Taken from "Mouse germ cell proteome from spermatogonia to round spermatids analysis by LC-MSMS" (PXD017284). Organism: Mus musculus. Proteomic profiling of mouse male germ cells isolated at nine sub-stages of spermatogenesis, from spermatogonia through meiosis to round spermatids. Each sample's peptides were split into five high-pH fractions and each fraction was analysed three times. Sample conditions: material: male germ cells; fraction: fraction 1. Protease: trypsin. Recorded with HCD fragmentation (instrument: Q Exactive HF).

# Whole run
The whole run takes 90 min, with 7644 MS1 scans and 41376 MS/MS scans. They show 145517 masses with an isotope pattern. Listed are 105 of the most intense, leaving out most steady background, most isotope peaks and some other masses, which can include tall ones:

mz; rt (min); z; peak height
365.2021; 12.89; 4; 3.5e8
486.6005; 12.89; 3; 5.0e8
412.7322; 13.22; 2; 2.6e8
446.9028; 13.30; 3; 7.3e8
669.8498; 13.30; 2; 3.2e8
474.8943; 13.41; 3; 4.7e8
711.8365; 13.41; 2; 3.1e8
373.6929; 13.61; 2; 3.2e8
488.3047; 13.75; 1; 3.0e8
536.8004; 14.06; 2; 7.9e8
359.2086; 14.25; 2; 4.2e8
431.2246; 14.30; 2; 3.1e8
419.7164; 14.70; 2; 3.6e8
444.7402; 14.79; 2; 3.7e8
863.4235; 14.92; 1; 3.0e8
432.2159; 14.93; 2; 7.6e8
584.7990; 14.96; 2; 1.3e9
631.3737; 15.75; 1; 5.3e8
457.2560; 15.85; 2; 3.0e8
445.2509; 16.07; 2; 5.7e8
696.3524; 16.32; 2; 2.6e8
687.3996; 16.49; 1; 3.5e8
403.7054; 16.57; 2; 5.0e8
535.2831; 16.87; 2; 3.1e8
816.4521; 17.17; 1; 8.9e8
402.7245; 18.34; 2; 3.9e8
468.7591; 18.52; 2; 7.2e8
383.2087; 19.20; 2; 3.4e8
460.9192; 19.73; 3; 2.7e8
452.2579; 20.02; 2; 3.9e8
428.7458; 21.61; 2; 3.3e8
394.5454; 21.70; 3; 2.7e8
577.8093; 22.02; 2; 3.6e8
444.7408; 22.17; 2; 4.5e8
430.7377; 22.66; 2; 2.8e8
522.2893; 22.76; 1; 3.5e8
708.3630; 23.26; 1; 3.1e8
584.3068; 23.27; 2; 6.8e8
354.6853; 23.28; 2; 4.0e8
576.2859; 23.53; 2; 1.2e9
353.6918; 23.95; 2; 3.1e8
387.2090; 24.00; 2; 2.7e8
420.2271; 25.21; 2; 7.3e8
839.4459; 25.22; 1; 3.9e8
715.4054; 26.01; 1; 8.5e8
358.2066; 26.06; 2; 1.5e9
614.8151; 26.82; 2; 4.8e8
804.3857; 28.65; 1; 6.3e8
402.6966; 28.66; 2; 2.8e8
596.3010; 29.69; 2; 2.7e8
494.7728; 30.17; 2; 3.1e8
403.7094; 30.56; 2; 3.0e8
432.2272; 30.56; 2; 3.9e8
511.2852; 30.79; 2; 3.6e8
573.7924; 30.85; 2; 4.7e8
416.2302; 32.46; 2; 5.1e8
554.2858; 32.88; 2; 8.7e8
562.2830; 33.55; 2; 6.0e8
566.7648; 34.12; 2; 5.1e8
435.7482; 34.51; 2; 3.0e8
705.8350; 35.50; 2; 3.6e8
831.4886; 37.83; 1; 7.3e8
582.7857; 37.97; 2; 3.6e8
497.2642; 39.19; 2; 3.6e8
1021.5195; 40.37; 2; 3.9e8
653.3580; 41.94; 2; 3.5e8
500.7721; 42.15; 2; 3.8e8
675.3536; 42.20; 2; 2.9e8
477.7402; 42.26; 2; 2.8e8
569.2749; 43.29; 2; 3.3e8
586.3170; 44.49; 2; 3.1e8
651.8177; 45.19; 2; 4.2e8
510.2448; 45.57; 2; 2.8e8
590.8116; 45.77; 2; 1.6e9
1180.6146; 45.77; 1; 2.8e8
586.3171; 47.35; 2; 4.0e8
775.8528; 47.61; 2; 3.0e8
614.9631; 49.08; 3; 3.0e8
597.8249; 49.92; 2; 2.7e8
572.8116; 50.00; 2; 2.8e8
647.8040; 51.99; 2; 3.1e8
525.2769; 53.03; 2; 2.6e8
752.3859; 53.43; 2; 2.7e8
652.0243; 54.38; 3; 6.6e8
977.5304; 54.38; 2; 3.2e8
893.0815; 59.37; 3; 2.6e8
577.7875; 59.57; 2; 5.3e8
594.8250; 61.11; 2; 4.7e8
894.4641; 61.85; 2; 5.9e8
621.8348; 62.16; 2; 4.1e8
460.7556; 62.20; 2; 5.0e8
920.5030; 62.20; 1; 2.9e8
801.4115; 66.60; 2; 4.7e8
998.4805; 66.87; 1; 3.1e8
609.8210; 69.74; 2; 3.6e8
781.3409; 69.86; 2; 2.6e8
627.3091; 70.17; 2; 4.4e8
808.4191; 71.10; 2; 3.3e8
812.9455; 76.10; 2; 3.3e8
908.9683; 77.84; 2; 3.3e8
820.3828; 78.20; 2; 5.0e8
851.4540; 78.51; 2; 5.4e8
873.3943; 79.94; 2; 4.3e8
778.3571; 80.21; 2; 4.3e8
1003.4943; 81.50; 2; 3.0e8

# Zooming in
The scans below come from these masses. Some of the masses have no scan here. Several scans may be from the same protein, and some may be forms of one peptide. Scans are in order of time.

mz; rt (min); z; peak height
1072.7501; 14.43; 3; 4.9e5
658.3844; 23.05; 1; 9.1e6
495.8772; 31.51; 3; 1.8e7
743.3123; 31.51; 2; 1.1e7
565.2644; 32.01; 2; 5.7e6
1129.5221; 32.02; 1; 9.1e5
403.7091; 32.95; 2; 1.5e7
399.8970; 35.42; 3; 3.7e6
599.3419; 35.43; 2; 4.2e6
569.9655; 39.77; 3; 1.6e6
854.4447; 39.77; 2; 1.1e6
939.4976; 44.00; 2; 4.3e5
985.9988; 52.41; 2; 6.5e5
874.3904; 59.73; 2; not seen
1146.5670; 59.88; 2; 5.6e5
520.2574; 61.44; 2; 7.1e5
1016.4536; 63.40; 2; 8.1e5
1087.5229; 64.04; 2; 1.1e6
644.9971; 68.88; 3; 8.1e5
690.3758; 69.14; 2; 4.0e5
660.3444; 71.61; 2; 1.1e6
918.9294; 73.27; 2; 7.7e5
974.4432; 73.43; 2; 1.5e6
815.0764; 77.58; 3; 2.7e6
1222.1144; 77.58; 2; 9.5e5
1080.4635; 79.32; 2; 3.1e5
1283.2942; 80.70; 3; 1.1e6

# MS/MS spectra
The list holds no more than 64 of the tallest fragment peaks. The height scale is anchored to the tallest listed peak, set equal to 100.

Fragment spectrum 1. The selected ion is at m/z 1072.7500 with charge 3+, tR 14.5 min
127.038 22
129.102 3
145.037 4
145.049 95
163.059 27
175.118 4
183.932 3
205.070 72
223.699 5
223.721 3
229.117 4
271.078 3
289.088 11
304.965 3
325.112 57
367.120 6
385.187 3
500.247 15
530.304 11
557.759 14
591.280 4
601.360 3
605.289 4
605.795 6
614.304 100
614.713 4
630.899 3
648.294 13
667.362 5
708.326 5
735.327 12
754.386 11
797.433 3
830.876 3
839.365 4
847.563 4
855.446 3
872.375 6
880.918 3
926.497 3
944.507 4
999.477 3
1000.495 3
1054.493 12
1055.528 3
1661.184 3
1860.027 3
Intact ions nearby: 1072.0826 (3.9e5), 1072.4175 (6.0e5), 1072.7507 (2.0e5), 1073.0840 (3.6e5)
Peak assignments: nothing assigned
Plausible peptides: unassigned

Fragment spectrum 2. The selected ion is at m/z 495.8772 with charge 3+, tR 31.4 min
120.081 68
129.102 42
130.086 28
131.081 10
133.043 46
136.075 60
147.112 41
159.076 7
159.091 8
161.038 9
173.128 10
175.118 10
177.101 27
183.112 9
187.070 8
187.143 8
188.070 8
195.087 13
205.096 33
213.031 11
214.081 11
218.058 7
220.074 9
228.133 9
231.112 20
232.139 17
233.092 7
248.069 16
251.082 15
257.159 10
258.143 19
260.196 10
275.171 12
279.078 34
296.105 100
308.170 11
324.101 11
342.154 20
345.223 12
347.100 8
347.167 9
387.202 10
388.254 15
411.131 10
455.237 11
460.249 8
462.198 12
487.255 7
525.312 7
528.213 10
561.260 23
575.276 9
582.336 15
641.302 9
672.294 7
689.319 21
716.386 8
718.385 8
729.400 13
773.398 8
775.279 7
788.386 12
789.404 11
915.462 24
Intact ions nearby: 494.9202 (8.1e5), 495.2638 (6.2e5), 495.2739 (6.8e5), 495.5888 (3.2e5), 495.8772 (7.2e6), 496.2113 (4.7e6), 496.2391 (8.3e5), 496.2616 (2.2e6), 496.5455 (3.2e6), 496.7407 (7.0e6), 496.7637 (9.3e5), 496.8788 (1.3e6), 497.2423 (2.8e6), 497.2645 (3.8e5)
Peak assignments: y1 +K 147.112 | y2 +Q 275.171 | y3 +I 388.254 | y4 +H 525.312 | y5 +G 582.336 | y6 +F 729.400 | y8 +GE 915.462 | b2 +C[+57.0215]Y 324.101 | b3 +S 411.131 | y1-H2O 129.102 | y1-NH3 130.086 | y2-H2O 257.159 | y2-NH3 258.143 | a1 133.043 | a2 296.105 | int GE-CO 159.076 | int FG-CO 177.101 | int GE 187.070 | int GH 195.087 | int FG 205.096 | int C[+57.0215]G 218.058 | int SC[+57.0215]-CO 220.074 | int SC[+57.0215] 248.069 | int GHI 308.170 | int FGH 342.154 | int C[+57.0215]GE 347.100 | int FGHI 455.237 | immonium F 120.081 | immonium Y 136.075
Plausible peptides:
- C[+57.0215]YSC[+57.0215]GEFGHIQK (confidence 99%)
From: CCHC-type zinc finger nucleic acid binding protein (Cnbp, P53996)

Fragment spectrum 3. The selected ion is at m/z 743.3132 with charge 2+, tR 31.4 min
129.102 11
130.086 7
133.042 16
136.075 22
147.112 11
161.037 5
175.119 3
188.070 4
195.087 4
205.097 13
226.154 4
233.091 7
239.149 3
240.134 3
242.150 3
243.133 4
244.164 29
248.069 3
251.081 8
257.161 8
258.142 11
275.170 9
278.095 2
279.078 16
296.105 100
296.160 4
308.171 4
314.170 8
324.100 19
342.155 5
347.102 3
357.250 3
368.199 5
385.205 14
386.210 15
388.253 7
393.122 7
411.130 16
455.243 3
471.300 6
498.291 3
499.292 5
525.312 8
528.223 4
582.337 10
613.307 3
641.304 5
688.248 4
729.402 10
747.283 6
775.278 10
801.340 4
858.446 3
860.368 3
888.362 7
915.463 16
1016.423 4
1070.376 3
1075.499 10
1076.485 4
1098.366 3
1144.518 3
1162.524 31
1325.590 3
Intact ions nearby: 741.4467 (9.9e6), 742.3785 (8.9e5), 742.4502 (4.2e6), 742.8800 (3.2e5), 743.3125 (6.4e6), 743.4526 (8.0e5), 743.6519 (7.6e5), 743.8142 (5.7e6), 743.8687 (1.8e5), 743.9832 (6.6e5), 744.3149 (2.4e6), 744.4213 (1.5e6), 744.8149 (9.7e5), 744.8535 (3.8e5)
The same neutral mass as scan 2, in a different charge state and at about the same time. Shared peaks include scan 2's b3, y1, y2, y3, y4, y5, y6 and y8.
Peak assignments: y1 +K 147.112 | y2 +Q 275.170 | y3 +I 388.253 | y4 +H 525.312 | y5 +G 582.337 | y6 +F 729.402 | y7 +E 858.446 | y8 +G 915.463 | y9 +C[+57.0215] 1075.499 | y10 +S 1162.524 | y11 +Y 1325.590 | b2 +C[+57.0215]Y 324.100 | b3 +S 411.130 | b9 1098.366 | y1-H2O 129.102 | y1-NH3 130.086 | y2-H2O 257.161 | y2-NH3 258.142 | y10-H2O 1144.518 | b3-H2O 393.122 | a1 133.042 | a2 296.105 | a9 1070.376 | int GH 195.087 | int FG 205.097 | int IQ 242.150 | int SC[+57.0215] 248.069 | int GHI 308.171 | int FGH 342.155 | int C[+57.0215]GE 347.102 | immonium Y 136.075
Plausible peptides:
- C[+57.0215]YSC[+57.0215]GEFGHIQK (confidence 99%)
From: CCHC-type zinc finger nucleic acid binding protein (Cnbp, P53996)

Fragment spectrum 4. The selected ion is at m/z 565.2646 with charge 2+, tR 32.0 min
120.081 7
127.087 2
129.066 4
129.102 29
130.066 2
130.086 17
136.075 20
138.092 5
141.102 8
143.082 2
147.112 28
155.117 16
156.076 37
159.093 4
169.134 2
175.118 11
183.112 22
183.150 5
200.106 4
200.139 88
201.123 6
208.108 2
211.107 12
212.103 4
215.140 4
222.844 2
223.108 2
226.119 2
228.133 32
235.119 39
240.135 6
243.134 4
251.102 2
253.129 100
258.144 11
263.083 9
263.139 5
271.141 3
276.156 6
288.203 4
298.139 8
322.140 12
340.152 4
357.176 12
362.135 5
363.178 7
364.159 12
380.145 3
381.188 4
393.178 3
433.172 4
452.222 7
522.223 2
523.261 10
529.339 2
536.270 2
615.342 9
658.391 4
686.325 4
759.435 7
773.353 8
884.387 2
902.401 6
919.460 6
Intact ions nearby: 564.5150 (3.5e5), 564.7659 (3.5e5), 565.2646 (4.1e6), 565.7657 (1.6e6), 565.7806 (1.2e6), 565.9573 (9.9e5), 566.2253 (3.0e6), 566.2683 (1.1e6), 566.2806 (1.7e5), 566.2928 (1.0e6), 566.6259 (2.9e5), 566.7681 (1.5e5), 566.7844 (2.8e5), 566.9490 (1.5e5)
Peak assignments: y1 +H 156.076 | y2 +P 253.129 | y3 +Q 381.188 | y4 +A 452.222 | y5 +A 523.261 | y6 +Y 686.325 | y7 +S 773.353 | y8 +E 902.401 | b2 +NL 228.133 | b3 +E 357.176 | y2-H2O 235.119 | y3-H2O 363.178 | y3-NH3 364.159 | y8-H2O 884.387 | b2-NH3 211.107 | b3-NH3 340.152 | a2 200.139 | int AA 143.082 | int LE-CO 215.140 | int SY-CO 223.108 | int QP 226.119 | int LE 243.134 | int SY 251.102 | int AAQ 271.141 | int SYA 322.140 | int ESY-H2O 362.135 | int ESY 380.145 | int SYAA 393.178 | immonium Y 136.075
Plausible peptides:
- NLESYAAQPH (confidence 99%)
From: Suppressor of SWI4 1 homolog (Ppan, Q91YU8)

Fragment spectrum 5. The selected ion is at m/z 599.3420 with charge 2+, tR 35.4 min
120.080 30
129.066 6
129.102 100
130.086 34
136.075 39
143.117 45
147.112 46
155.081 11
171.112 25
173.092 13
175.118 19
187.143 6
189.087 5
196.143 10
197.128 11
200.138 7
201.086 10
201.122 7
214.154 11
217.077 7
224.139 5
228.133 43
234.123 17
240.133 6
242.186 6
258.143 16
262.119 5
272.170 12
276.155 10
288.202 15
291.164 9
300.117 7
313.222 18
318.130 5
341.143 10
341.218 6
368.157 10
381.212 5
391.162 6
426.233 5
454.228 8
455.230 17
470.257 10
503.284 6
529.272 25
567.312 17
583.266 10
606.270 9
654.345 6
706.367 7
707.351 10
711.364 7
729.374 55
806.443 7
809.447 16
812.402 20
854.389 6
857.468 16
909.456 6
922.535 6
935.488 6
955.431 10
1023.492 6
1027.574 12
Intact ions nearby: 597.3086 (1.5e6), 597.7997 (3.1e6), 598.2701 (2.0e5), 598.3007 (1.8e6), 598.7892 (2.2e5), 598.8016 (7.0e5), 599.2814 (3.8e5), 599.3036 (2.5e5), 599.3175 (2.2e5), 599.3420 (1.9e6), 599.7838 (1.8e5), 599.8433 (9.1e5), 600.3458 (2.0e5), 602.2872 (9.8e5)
Peak assignments: y1 +K 147.112 | y2 +E 276.155 | y4 +NL 503.284 | y6 +PE 729.374 | y7 +K 857.468 | y9 +GL 1027.574 | b2 +GL 171.112 | b3 +G 228.133 | b4 +L 341.218 | b8 809.447 | b9 +L 922.535 | y1-H2O 129.102 | y1-NH3 130.086 | y2-H2O 258.143 | y6-H2O 711.364 | a2 143.117 | a3 200.138 | a4 313.222 | int PEN 341.143 | int PENL 454.228 | int PENLE 583.266
Plausible peptides:
- GLGLKPENLEK (confidence 99%)
From: Lysophosphatidylcholine acyltransferase 1 (Lpcat1, Q3TFD2)
Another precursor seems to contribute: SETILSPPPEK, 2+, precursor 599.32. Ions: b3 318.130 | y4 470.257 | y5 567.312 | y6 654.345

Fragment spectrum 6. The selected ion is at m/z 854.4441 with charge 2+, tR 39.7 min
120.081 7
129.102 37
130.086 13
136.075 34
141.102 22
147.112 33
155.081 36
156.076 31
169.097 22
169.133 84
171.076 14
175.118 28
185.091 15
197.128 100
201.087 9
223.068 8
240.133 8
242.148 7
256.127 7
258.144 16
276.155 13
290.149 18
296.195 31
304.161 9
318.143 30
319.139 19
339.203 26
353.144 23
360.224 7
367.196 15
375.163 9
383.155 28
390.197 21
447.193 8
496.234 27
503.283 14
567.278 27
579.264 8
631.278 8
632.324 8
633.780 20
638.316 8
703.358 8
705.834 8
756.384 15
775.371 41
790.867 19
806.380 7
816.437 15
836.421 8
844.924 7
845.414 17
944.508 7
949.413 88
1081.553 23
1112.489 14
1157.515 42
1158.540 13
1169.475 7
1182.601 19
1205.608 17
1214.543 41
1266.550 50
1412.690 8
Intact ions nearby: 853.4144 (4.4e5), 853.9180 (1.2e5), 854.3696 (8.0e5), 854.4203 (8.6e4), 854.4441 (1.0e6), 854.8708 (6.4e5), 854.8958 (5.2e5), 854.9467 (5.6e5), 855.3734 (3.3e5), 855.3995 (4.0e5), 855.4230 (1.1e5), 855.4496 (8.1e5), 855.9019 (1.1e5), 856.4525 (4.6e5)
Peak assignments: y1 +K 147.112 | y2 +E 276.155 | y3 +N 390.197 | y4 +L 503.283 | y5 +E 632.324 | y6 +A 703.358 | y7 +L 816.437 | y8 +Q 944.508 | y9 +H 1081.553 | y10 +T 1182.601 | y12 +TE 1412.690 | y13 2+ +V 756.384 | b2 +PV 197.128 | b3 +V 296.195 | b11 1205.608 | y1-H2O 129.102 | y1-NH3 130.086 | y2-H2O 258.144 | a2 169.133
Plausible peptides:
- PVVTETHQLAELNEK (confidence 99%)
From: Serine/arginine repetitive matrix protein 2 (Srrm2, Q8BTI8)

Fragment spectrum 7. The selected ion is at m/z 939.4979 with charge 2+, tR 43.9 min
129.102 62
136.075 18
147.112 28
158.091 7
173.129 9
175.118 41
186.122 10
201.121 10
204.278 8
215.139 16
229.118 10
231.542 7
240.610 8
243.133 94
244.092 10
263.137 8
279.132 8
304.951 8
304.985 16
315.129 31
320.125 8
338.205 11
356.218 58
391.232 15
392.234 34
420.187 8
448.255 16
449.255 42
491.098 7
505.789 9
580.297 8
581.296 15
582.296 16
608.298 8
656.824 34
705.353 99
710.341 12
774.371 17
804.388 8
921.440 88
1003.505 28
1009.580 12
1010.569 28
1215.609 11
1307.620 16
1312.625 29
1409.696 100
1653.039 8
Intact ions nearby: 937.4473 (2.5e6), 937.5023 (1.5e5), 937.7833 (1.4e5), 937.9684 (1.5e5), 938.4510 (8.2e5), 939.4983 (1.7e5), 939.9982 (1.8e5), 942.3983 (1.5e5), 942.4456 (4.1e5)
Peak assignments: y1 +R 175.118 | y7 774.371 | y9 +TK 1003.505 | y11 +PD 1215.609 | y11 2+ 608.298 | y12 +P 1312.625 | y12 2+ 656.824 | y13 +P 1409.696 | y13 2+ 705.353 | b2 +EL 243.133 | b3 +L 356.218 | y1-NH3 158.091 | b3-H2O 338.205 | a2 215.139
Plausible peptides:
- ELLLPPPDTKPGQTESR (confidence 99%)
From: F-box/LRR-repeat protein 19 (Fbxl19, Q6PB97)

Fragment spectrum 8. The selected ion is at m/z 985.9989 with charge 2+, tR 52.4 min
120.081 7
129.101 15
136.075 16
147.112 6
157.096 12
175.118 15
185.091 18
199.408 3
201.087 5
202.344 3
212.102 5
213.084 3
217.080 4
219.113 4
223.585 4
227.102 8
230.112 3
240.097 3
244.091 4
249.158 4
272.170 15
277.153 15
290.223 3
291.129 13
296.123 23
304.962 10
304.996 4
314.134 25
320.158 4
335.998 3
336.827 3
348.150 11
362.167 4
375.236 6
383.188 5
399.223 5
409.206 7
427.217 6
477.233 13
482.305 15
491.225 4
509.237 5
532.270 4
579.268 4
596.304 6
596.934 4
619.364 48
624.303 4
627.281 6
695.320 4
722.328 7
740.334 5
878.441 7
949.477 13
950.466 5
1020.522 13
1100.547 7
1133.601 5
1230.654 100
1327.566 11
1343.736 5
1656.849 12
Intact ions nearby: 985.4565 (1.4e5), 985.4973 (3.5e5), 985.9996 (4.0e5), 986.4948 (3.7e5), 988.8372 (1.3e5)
Peak assignments: y1 +R 175.118 | y2 +P 272.170 | y4 +PL 482.305 | y5 +H 619.364 | y8 +GSD 878.441 | y9 +A 949.477 | y10 +A 1020.522 | y11 +L 1133.601 | y12 +P 1230.654 | y13 +L 1343.736 | y16 +PDT 1656.849 | b2 +SP 185.091 | b3 +E 314.134 | b7 740.334 | b9 +PL 950.466 | b3-H2O 296.123 | b7-H2O 722.328 | a2 157.096 | int PD 213.084 | int DT 217.080 | int PE 227.102 | int PDTL 427.217
Plausible peptides:
- SPEPDTLPLAAGSDHPLPR isolated at M+1 (confidence 99%)
From: F-box/LRR-repeat protein 19 (Fbxl19, Q6PB97)

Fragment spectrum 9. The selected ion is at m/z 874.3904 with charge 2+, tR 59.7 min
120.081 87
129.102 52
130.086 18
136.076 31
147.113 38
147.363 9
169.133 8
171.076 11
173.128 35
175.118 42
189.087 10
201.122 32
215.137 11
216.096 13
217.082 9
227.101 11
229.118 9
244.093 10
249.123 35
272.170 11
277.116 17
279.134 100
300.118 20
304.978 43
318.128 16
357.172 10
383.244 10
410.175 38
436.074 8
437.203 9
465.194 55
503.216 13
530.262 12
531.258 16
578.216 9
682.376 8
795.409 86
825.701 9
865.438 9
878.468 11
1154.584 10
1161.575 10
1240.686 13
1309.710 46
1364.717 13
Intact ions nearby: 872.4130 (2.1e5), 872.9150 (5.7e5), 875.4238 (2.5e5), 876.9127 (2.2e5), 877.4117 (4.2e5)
Peak assignments: nothing assigned
Plausible peptides: no peptide assigned

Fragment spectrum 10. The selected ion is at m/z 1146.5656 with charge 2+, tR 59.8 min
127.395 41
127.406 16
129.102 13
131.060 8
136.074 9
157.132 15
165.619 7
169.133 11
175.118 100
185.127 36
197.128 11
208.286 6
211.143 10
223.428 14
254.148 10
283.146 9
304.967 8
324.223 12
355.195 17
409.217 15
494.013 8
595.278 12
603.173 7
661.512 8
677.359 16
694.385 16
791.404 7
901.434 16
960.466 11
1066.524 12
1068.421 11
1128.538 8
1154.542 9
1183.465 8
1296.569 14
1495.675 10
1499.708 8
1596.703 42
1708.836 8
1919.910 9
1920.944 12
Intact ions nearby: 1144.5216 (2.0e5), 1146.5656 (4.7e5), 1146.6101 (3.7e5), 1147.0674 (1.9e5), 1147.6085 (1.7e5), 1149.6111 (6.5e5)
Peak assignments: y1 +R 175.118 | y3 +YA 409.217 | y5 +AD 595.278 | y10 1183.465 | y11 +L 1296.569 | y13 +AQ 1495.675 | y14 +T 1596.703 | y17 +PII 1919.910 | y17 2+ 960.466 | b2 +AI 185.127 | b3-H2O 254.148 | b4-H2O 355.195 | a2 157.132 | int PI 211.143 | immonium Y 136.074
Plausible peptides:
- AISTPIITAQLDKDDDADYAR (confidence 90%)
From: DNA-directed RNA polymerase subunit (Polr3a, B2RXC6)

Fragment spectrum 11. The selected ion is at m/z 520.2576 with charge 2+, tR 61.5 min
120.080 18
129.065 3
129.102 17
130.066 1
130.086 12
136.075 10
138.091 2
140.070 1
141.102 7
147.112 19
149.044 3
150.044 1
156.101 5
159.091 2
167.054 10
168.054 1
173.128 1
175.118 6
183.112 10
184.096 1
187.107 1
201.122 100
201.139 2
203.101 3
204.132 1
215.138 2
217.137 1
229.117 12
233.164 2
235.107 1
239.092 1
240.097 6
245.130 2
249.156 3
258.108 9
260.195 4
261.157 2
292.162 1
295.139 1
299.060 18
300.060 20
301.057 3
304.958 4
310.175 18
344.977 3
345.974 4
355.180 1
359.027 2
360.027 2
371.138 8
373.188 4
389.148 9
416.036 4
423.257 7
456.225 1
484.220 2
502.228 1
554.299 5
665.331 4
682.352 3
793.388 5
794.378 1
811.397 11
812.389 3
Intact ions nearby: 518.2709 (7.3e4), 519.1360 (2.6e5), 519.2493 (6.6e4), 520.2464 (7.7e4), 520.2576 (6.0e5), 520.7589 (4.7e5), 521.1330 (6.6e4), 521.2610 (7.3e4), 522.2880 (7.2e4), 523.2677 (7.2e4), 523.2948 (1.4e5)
Peak assignments: y1 +K 147.112 | y2 +Y 310.175 | y3 +L 423.257 | y4 +M 554.299 | y5 +Q 682.352 | y6 +E 811.397 | b2 +DL 229.117 | y1-H2O 129.102 | y1-NH3 130.086 | y2-H2O 292.162 | y5-NH3 665.331 | y6-H2O 793.388 | y6-NH3 794.378 | a2 201.122 | int ML-CO 217.137 | int EQ-H2O 240.097 | int ML 245.130 | int EQ 258.108 | int EQM-H2O 371.138 | int QML 373.188 | int EQM 389.148 | int LEQM 502.228 | immonium Y 136.075
Plausible peptides:
- DLEQMLYK (confidence 99%)
From: Coiled-coil domain-containing protein 77 (Ccdc77, Q9CZH8)

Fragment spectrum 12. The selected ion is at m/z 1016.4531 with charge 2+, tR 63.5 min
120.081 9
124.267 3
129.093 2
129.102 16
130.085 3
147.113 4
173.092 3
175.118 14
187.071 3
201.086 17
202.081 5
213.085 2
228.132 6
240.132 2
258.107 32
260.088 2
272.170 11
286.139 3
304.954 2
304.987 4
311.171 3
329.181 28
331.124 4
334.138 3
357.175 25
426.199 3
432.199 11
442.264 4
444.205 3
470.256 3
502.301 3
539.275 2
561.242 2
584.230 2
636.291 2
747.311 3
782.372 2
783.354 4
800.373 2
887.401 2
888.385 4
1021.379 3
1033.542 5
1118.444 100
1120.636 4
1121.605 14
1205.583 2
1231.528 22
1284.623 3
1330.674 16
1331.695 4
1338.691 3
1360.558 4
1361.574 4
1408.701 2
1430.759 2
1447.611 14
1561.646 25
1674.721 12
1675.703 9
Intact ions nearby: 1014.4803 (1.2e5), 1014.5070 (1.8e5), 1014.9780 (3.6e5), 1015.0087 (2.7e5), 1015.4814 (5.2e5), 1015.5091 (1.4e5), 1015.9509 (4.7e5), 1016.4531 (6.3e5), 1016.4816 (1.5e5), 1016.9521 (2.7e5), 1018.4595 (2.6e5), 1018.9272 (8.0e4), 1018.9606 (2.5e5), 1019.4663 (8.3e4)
Peak assignments: y1 +R 175.118 | y2 +P 272.170 | y3 +C[+57.0215] 432.199 | y4 +E 561.242 | y8 1118.444 | y9 +I 1231.528 | y10 +E 1360.558 | y11 +S 1447.611 | y12 +N 1561.646 | y13 +I 1674.721 | y14 2+ +V 887.401 | b2 +AE 201.086 | b3 +G 258.107 | b4 +V 357.175 | b5 +I 470.256 | b8 +NSE 800.373 | b8-NH3 783.354 | a2 173.092 | a4 329.181 | a5 442.264 | int EG 187.071 | int NS 202.081 | int IN 228.132 | int EGV 286.139 | int NSE 331.124 | int INSE 444.205
Plausible peptides:
- AEGVINSEIPNC[+57.0215]WEC[+57.0215]PR isolated at M+1 (confidence 99%)
From: F-box/LRR-repeat protein 19 (Fbxl19, Q6PB97)

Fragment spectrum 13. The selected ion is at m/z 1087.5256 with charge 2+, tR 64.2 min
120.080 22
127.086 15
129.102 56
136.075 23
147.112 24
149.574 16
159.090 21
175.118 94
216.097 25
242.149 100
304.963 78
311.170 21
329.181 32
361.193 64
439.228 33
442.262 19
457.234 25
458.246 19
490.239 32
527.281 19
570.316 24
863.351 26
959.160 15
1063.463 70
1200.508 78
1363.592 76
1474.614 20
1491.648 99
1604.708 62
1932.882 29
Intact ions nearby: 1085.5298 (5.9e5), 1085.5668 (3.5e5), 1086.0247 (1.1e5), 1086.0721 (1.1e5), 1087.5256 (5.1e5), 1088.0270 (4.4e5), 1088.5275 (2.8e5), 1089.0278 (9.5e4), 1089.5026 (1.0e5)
Peak assignments: y1 +R 175.118 | y2 +W 361.193 | y3 +E 490.239 | y6 +EED 863.351 | y8 +SI 1063.463 | y9 +H 1200.508 | y10 +Y 1363.592 | y11 +Q 1491.648 | y12 +I 1604.708 | y15 +NTL 1932.882 | b2 +LQ 242.149 | b4 +NT 457.234 | b5 +L 570.316 | y11-NH3 1474.614 | b4-H2O 439.228 | int NT 216.097 | int NTL-H2O 311.170 | int NTL 329.181 | int NTLI 442.262 | immonium Y 136.075 | immonium W 159.090
Plausible peptides:
- LQNTLIQYHSIEEDEWR (confidence 99%)
From: StAR-related lipid transfer protein 4 (Stard4, Q80SX0)

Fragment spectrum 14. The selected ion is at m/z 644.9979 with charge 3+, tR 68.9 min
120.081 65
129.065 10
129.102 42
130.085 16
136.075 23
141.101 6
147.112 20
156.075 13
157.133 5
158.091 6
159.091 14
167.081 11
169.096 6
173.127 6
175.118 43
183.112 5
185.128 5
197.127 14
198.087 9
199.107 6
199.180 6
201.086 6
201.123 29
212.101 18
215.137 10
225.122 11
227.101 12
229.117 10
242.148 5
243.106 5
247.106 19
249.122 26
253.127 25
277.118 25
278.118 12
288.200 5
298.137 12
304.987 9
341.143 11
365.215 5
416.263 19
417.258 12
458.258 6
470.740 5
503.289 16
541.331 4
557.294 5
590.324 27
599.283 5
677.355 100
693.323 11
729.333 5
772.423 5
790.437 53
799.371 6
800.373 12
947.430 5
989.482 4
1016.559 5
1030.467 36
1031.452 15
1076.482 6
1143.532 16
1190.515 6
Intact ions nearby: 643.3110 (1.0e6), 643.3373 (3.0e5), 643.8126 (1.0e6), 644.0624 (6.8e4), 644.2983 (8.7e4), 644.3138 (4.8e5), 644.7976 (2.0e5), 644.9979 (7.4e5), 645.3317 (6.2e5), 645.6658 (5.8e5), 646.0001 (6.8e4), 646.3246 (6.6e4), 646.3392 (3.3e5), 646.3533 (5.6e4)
Peak assignments: y1 +R 175.118 | y2 +I 288.200 | y3 +Q 416.263 | y4 +S 503.289 | y5 +S 590.324 | y6 +S 677.355 | y7 +L 790.437 | b10 1030.467 | b11 +I 1143.532 | y1-NH3 158.091 | y7-H2O 772.423 | b3-H2O 198.087
Plausible peptides:
- GSAEEEKIDAILSSSQIR (confidence 90%)
From: Spermatogenesis-defective protein 39 homolog (Vipas39, Q8BGQ1)

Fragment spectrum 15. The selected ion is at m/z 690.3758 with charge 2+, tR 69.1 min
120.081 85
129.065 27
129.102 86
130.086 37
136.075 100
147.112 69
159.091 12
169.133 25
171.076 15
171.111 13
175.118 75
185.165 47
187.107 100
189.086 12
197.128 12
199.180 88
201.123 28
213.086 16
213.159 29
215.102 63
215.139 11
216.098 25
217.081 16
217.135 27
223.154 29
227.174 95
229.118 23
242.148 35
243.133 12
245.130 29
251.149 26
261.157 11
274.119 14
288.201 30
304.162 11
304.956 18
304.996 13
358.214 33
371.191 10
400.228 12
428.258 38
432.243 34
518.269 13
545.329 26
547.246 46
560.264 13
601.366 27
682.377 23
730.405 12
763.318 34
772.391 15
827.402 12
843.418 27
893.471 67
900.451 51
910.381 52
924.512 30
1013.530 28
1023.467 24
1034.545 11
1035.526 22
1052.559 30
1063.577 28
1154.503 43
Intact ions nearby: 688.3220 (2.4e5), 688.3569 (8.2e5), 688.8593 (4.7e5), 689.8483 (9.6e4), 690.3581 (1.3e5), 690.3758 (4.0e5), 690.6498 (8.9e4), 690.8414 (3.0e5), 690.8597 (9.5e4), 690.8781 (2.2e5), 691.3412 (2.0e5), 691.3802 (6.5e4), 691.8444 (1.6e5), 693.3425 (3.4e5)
Peak assignments: y1 +K 147.112 | y4 +GLD 432.243 | y5 +I 545.329 | y6 +H 682.377 | y8 +EL 924.512 | y9 +Q 1052.559 | b2 +DV 215.102 | y1-H2O 129.102 | y1-NH3 130.086 | y9-H2O 1034.545 | y9-NH3 2+ 518.269 | a2 187.107 | int IQE 371.191
Plausible peptides:
- DVIQELHIGLDK (confidence 99%)
From: SH3 domain-binding protein 4 (Sh3bp4, Q921I6)
Another precursor seems to contribute: IIMLFTDGGEER, 2+, precursor 690.84. Ions: y1 175.118 | b2 227.174 | y2 304.162 | b3 358.214 | y5 547.246 | y7 763.318 | y8 910.381 | y9 1023.467 | y10 1154.503

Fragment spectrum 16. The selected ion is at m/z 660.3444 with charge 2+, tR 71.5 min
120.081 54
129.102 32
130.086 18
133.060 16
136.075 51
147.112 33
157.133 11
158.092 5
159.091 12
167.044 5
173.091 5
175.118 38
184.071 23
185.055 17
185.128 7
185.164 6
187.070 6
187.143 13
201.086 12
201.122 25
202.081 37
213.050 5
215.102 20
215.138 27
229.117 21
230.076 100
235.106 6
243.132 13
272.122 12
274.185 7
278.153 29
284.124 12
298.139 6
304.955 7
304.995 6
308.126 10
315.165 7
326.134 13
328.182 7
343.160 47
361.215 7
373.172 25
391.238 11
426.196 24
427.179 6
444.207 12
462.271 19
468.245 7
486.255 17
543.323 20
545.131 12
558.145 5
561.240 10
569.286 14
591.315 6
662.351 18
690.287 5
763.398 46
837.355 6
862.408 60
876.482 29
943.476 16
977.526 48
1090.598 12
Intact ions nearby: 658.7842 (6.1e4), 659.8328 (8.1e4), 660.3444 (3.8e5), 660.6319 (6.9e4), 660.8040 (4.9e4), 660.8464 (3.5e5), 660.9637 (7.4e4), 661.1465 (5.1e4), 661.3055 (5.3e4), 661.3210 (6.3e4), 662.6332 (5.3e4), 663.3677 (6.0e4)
Peak assignments: y1 +K 147.112 | y2 +M 278.153 | y3 +I 391.238 | y4 +A 462.271 | y5 +E 591.315 | y6 +A 662.351 | y7 +T 763.398 | y8 +L 876.482 | y9 +T 977.526 | b2 +ND 230.076 | b3 +L 343.160 | b4 +T 444.207 | y1-H2O 129.102 | y1-NH3 130.086 | b2-NH3 213.050 | b3-NH3 326.134 | b4-H2O 426.196 | b4-NH3 427.179 | a2 202.081 | a3 315.165 | int AI-CO 157.133 | int TA 173.091 | int AI 185.128 | int LT-CO 187.143 | int AE 201.086 | int DL-CO 201.122 | int LT 215.138 | int DL 229.117 | int AEA 272.122 | int TAEA 373.172
Plausible peptides:
- NDLTLTAEAIMK (confidence 99%)
From: DNA-directed RNA polymerase subunit (Polr3a, B2RXC6)

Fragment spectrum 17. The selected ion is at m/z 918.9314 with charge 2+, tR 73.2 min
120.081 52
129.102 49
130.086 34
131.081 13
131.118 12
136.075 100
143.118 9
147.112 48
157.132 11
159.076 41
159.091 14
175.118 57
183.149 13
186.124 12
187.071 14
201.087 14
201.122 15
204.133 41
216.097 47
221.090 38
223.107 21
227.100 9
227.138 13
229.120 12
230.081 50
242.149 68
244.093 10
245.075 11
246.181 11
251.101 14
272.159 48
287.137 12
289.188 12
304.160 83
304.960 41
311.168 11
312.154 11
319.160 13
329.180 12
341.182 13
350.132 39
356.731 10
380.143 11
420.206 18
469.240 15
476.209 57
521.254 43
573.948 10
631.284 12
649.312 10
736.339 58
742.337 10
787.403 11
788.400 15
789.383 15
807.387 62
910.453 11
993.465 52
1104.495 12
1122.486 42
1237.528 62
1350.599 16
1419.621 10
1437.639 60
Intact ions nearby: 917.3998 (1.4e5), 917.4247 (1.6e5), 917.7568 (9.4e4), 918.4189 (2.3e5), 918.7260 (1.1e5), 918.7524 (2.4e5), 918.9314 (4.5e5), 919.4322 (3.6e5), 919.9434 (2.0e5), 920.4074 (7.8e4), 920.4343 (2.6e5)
Peak assignments: y1 +K 147.112 | y2 +G 204.133 | y3 +D 319.160 | y4 +T 420.206 | y5 +T 521.254 | y6 +Q 649.312 | y7 +S 736.339 | y8 +A 807.387 | y9 +W 993.465 | y10 +E 1122.486 | y11 +N[+0.9840] 1237.528 | y12 +I 1350.599 | y13 +S 1437.639 | b2 +SA 159.076 | b3 +L 272.159 | y1-H2O 129.102 | y1-NH3 130.086 | y2-H2O 186.124 | y10-H2O 1104.495 | y13-H2O 1419.621 | b5-H2O 469.240 | a2 131.081 | int SI 201.122 | int QS 216.097 | int LQ 242.149 | int N[+0.9840]E 245.075 | int LQS-H2O 311.168 | int LQS 329.180 | immonium W 159.091
Plausible peptides:
- SALQSIN[+0.9840]EWASQTTDGK (confidence 99%)
From: Serpin H1 (Serpinh1, P19324)

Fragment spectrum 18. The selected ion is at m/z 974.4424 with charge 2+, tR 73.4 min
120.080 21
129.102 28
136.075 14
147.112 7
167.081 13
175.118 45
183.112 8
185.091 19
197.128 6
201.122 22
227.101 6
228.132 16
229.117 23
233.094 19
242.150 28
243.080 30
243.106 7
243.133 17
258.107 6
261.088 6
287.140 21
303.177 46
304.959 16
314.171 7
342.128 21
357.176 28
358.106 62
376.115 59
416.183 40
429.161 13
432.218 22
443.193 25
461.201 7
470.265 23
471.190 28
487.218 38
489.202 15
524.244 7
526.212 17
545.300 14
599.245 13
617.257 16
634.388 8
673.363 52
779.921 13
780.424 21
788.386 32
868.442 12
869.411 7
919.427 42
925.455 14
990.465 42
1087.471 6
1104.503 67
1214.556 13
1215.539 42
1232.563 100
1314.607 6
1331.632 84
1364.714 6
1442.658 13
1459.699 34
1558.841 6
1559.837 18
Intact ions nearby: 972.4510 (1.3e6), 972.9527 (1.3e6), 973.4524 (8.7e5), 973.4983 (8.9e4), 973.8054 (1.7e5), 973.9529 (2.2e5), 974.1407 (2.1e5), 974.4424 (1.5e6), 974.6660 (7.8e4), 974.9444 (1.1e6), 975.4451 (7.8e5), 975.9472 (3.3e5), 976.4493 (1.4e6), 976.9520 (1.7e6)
Peak assignments: y1 +R 175.118 | y2 +Q 303.177 | y3 +E 432.218 | y4 +L 545.300 | y5 +Q 673.363 | y6 +D 788.386 | y7 +M 919.427 | y8 +A 990.465 | y9 +N 1104.503 | y10 +Q 1232.563 | y11 +V 1331.632 | y12 +Q 1459.699 | b2 +EM 261.088 | b3 +D 376.115 | b4 +L 489.202 | b5 +Q 617.257 | y8-NH3 2+ 487.218 | y9-NH3 1087.471 | y10-H2O 1214.556 | y10-NH3 1215.539 | y11-NH3 1314.607 | y12-NH3 1442.658 | b2-H2O 243.080 | b3-H2O 358.106 | b4-H2O 471.190 | b5-H2O 599.245 | a2 233.094 | int DL-CO 201.122 | int QV 228.132 | int DL 229.117 | int LQ 242.150 | int QN 243.106 | int LE 243.133 | int EQ 258.107 | int DLQ 357.176
Plausible peptides:
- EMDLQVQNAMDQLEQR (confidence 99%)
From: Inhibitor of growth protein 3 (Ing3, Q8VEK6)

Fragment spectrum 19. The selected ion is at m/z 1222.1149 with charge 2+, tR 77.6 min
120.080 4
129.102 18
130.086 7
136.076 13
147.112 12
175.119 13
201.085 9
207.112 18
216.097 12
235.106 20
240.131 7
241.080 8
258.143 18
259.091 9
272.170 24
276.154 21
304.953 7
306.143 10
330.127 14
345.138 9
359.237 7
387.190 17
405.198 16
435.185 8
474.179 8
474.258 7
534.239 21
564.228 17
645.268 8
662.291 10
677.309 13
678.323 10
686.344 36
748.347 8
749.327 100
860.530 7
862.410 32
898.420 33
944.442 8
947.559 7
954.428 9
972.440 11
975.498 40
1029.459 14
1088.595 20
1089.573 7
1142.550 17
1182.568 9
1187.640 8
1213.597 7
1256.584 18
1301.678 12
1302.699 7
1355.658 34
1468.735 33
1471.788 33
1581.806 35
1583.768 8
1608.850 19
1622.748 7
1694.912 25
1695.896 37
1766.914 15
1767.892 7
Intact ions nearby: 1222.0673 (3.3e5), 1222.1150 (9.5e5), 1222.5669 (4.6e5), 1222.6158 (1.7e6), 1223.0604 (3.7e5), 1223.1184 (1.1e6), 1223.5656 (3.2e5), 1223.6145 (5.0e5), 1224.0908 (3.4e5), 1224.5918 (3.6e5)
Peak assignments: y1 +K 147.112 | y2 +E 276.154 | y3 +E 405.198 | y4 +E 534.239 | y5 +Q 662.291 | y6 +S 749.327 | y7 +I 862.410 | y8 +L 975.498 | y9 +I 1088.595 | y10 +V 1187.640 | y11 +N 1301.678 | y13 +GL 1471.788 | y14 +H 1608.850 | y15 +S 1695.896 | y16 +A 1766.914 | b2 +AY 235.106 | b3 +A 306.143 | b4 +E 435.185 | b5 +E 564.228 | b6 +L 677.309 | b7 +A 748.347 | b9 +SH 972.440 | b10 +G 1029.459 | b11 +L 1142.550 | b12 +N 1256.584 | b13 +V 1355.658 | b13 2+ 678.323 | b14 +I 1468.735 | b15 +L 1581.806 | b16 +I 1694.912 | y1-H2O 129.102 | y1-NH3 130.086 | y2-H2O 258.143 | y3-H2O 387.190 | y5-NH3 645.268 | b9-H2O 954.428 | a2 207.112 | a9 944.442 | parent-NH3 2+ 1213.597 | int AE 201.085 | int SQ 216.097 | int EE-H2O 241.080 | int EE 259.091 | int AEE 330.127 | int SQE 345.138 | int SQEE 474.179 | immonium Y 136.076
Plausible peptides:
- AYAEELASHGLNVILISQEEEK (confidence 99%)
From: Inactive hydroxysteroid dehydrogenase-like protein 1 (Hsdl1, Q8BTX9)

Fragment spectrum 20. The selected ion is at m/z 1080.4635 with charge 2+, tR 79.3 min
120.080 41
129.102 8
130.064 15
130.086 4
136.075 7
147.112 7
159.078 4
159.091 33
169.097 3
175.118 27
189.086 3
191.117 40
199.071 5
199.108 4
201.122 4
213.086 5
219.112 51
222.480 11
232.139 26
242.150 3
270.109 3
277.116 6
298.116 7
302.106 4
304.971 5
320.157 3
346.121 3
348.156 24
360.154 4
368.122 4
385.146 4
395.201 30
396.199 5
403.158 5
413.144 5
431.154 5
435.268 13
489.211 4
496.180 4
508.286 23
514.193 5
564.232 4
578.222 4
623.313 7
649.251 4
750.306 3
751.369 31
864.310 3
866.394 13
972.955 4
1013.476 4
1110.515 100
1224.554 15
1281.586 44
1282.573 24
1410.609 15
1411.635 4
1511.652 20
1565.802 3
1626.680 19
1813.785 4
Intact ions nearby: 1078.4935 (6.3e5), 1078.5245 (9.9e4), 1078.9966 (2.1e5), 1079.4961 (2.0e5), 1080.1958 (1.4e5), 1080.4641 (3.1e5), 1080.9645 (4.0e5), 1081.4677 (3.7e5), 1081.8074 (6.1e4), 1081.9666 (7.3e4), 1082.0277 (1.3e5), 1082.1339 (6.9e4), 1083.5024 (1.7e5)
Peak assignments: y1 +R 175.118 | y2 +G 232.139 | y3 +Y 395.201 | y4 +I 508.286 | y5 +D 623.313 | y6 +Q 751.369 | y7 +D 866.394 | y8 +F 1013.476 | y9 +P 1110.515 | y10 +N 1224.554 | y11 +G 1281.586 | y12 +E 1410.609 | y13 +T 1511.652 | y14 +D 1626.680 | b2 +AF 219.112 | b3 +E 348.156 | b5 +WD 649.251 | b6 +T 750.306 | a2 191.117 | a3 320.157 | int FE 277.116 | int DTE 346.121 | int PFD 360.154 | int WDT-H2O 385.146 | int WDT 403.158 | int EWD-H2O 413.144 | int EWD 431.154 | int FEWD 578.222 | immonium F 120.080 | immonium Y 136.075 | immonium W 159.091
Plausible peptides:
- AFEWDTEGNPFDQDIYGR (confidence 99%)
From: Serpin H1 (Serpinh1, P19324)

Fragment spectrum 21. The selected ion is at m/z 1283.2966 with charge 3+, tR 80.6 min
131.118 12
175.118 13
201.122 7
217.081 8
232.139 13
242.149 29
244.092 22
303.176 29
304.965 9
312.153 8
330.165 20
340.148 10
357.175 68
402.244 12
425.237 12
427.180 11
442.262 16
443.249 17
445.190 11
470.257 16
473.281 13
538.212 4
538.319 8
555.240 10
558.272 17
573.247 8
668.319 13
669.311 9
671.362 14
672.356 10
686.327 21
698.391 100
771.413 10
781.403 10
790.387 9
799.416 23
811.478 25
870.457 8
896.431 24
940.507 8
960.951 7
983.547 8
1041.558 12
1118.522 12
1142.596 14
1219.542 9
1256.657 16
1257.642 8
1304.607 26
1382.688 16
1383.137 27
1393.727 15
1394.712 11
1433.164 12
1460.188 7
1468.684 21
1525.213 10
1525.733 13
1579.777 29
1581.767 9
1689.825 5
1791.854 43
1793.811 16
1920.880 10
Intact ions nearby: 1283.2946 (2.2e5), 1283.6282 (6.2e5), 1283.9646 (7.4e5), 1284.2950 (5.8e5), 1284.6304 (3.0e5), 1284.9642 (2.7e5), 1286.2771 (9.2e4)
Peak assignments: y1 +R 175.118 | y2 +G 232.139 | y3 +A 303.176 | y4 +V 402.244 | y5 +A 473.281 | y7 +PQ 698.391 | y8 +L 811.478 | y9 +E 940.507 | y10 +T 1041.558 | y11 +T 1142.596 | y12 +N 1256.657 | y13 +H 1393.727 | y15 +GE 1579.777 | y15 2+ 790.387 | y17 +PD 1791.854 | y17 2+ 896.431 | y18 +E 1920.880 | y18 2+ 960.951 | y21 2+ +SEV 1118.522 | y23 2+ +SD 1219.542 | y25 2+ +GL 1304.607 | y28 2+ +TGV 1433.164 | y29 2+ +A 1468.684 | y30 2+ +L 1525.213 | y31 2+ +L 1581.767 | y33 2+ +SE 1689.825 | b2 +LQ 242.149 | b3 +D 357.175 | b4 +I 470.257 | b6 +SE 686.327 | b7 +L 799.416 | b9 +LA 983.547 | y29-NH3 2+ 1460.188 | b3-NH3 340.148 | b6-H2O 668.319 | b6-NH3 669.311 | b7-H2O 781.403 | a4 442.262 | int IS 201.122 | int SE 217.081 | int QD 244.092 | int ISE-H2O 312.153 | int ISE 330.165 | int ISEL 443.249 | int DISE 445.190
Plausible peptides:
- LQDISELLATGVGLSDSEVEPDGEHNTTELPQAVAGR (confidence 99%)
From: Suppressor of SWI4 1 homolog (Ppan, Q91YU8)

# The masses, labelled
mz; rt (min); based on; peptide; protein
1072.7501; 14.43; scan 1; unknown; -
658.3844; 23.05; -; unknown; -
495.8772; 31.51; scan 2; C[+57.0215]YSC[+57.0215]GEFGHIQK; Cnbp
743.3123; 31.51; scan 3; C[+57.0215]YSC[+57.0215]GEFGHIQK; Cnbp
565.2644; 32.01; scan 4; NLESYAAQPH; Ppan
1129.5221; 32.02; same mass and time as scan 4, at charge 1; NLESYAAQPH; Ppan
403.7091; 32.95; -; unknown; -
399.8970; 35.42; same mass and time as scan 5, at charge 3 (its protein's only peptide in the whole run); GLGLKPENLEK; Lpcat1 (rests on one peptide)
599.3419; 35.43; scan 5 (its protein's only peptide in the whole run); GLGLKPENLEK; Lpcat1 (rests on one peptide)
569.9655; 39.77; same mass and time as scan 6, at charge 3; PVVTETHQLAELNEK; Srrm2
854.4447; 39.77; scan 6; PVVTETHQLAELNEK; Srrm2
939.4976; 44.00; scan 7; ELLLPPPDTKPGQTESR; Fbxl19
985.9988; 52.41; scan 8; SPEPDTLPLAAGSDHPLPR isolated at M+1; Fbxl19
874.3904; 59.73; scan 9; unknown; -
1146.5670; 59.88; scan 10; AISTPIITAQLDKDDDADYAR; Polr3a
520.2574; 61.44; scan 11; DLEQMLYK; Ccdc77
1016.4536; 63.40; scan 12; AEGVINSEIPNC[+57.0215]WEC[+57.0215]PR isolated at M+1; Fbxl19
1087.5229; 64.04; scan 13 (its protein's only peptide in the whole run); LQNTLIQYHSIEEDEWR; Stard4 (rests on one peptide)
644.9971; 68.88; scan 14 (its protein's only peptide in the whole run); GSAEEEKIDAILSSSQIR; Vipas39 (rests on one peptide)
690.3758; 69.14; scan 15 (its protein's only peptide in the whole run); DVIQELHIGLDK; Sh3bp4 (rests on one peptide)
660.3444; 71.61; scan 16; NDLTLTAEAIMK; Polr3a
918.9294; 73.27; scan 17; SALQSIN[+0.9840]EWASQTTDGK; Serpinh1
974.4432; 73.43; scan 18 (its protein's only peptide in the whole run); EMDLQVQNAMDQLEQR; Ing3 (rests on one peptide)
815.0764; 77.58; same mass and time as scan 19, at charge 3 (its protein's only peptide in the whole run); AYAEELASHGLNVILISQEEEK; Hsdl1 (rests on one peptide)
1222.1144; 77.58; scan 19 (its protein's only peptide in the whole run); AYAEELASHGLNVILISQEEEK; Hsdl1 (rests on one peptide)
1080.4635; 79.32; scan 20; AFEWDTEGNPFDQDIYGR; Serpinh1
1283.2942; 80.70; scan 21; LQDISELLATGVGLSDSEVEPDGEHNTTELPQAVAGR; Ppan

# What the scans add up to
- Scans 4 and 21: 2 peptides of Suppressor of SWI4 1 homolog (Ppan, Q91YU8). These scans cover residues 21-30 and 224-260 of its 470 residues.
- Scans 7, 8 and 12: 3 peptides of F-box/LRR-repeat protein 19 (Fbxl19, Q6PB97). These scans cover residues 111-127, 388-406 and 532-548 of its 674 residues.
- Scans 10 and 16: 2 peptides of DNA-directed RNA polymerase subunit (Polr3a, B2RXC6). These scans cover residues 943-954 and 1079-1099 of its 1390 residues.
- Scans 17 and 20: 2 peptides of Serpin H1 (Serpinh1, P19324). These scans cover residues 167-183 and 355-372 of its 417 residues.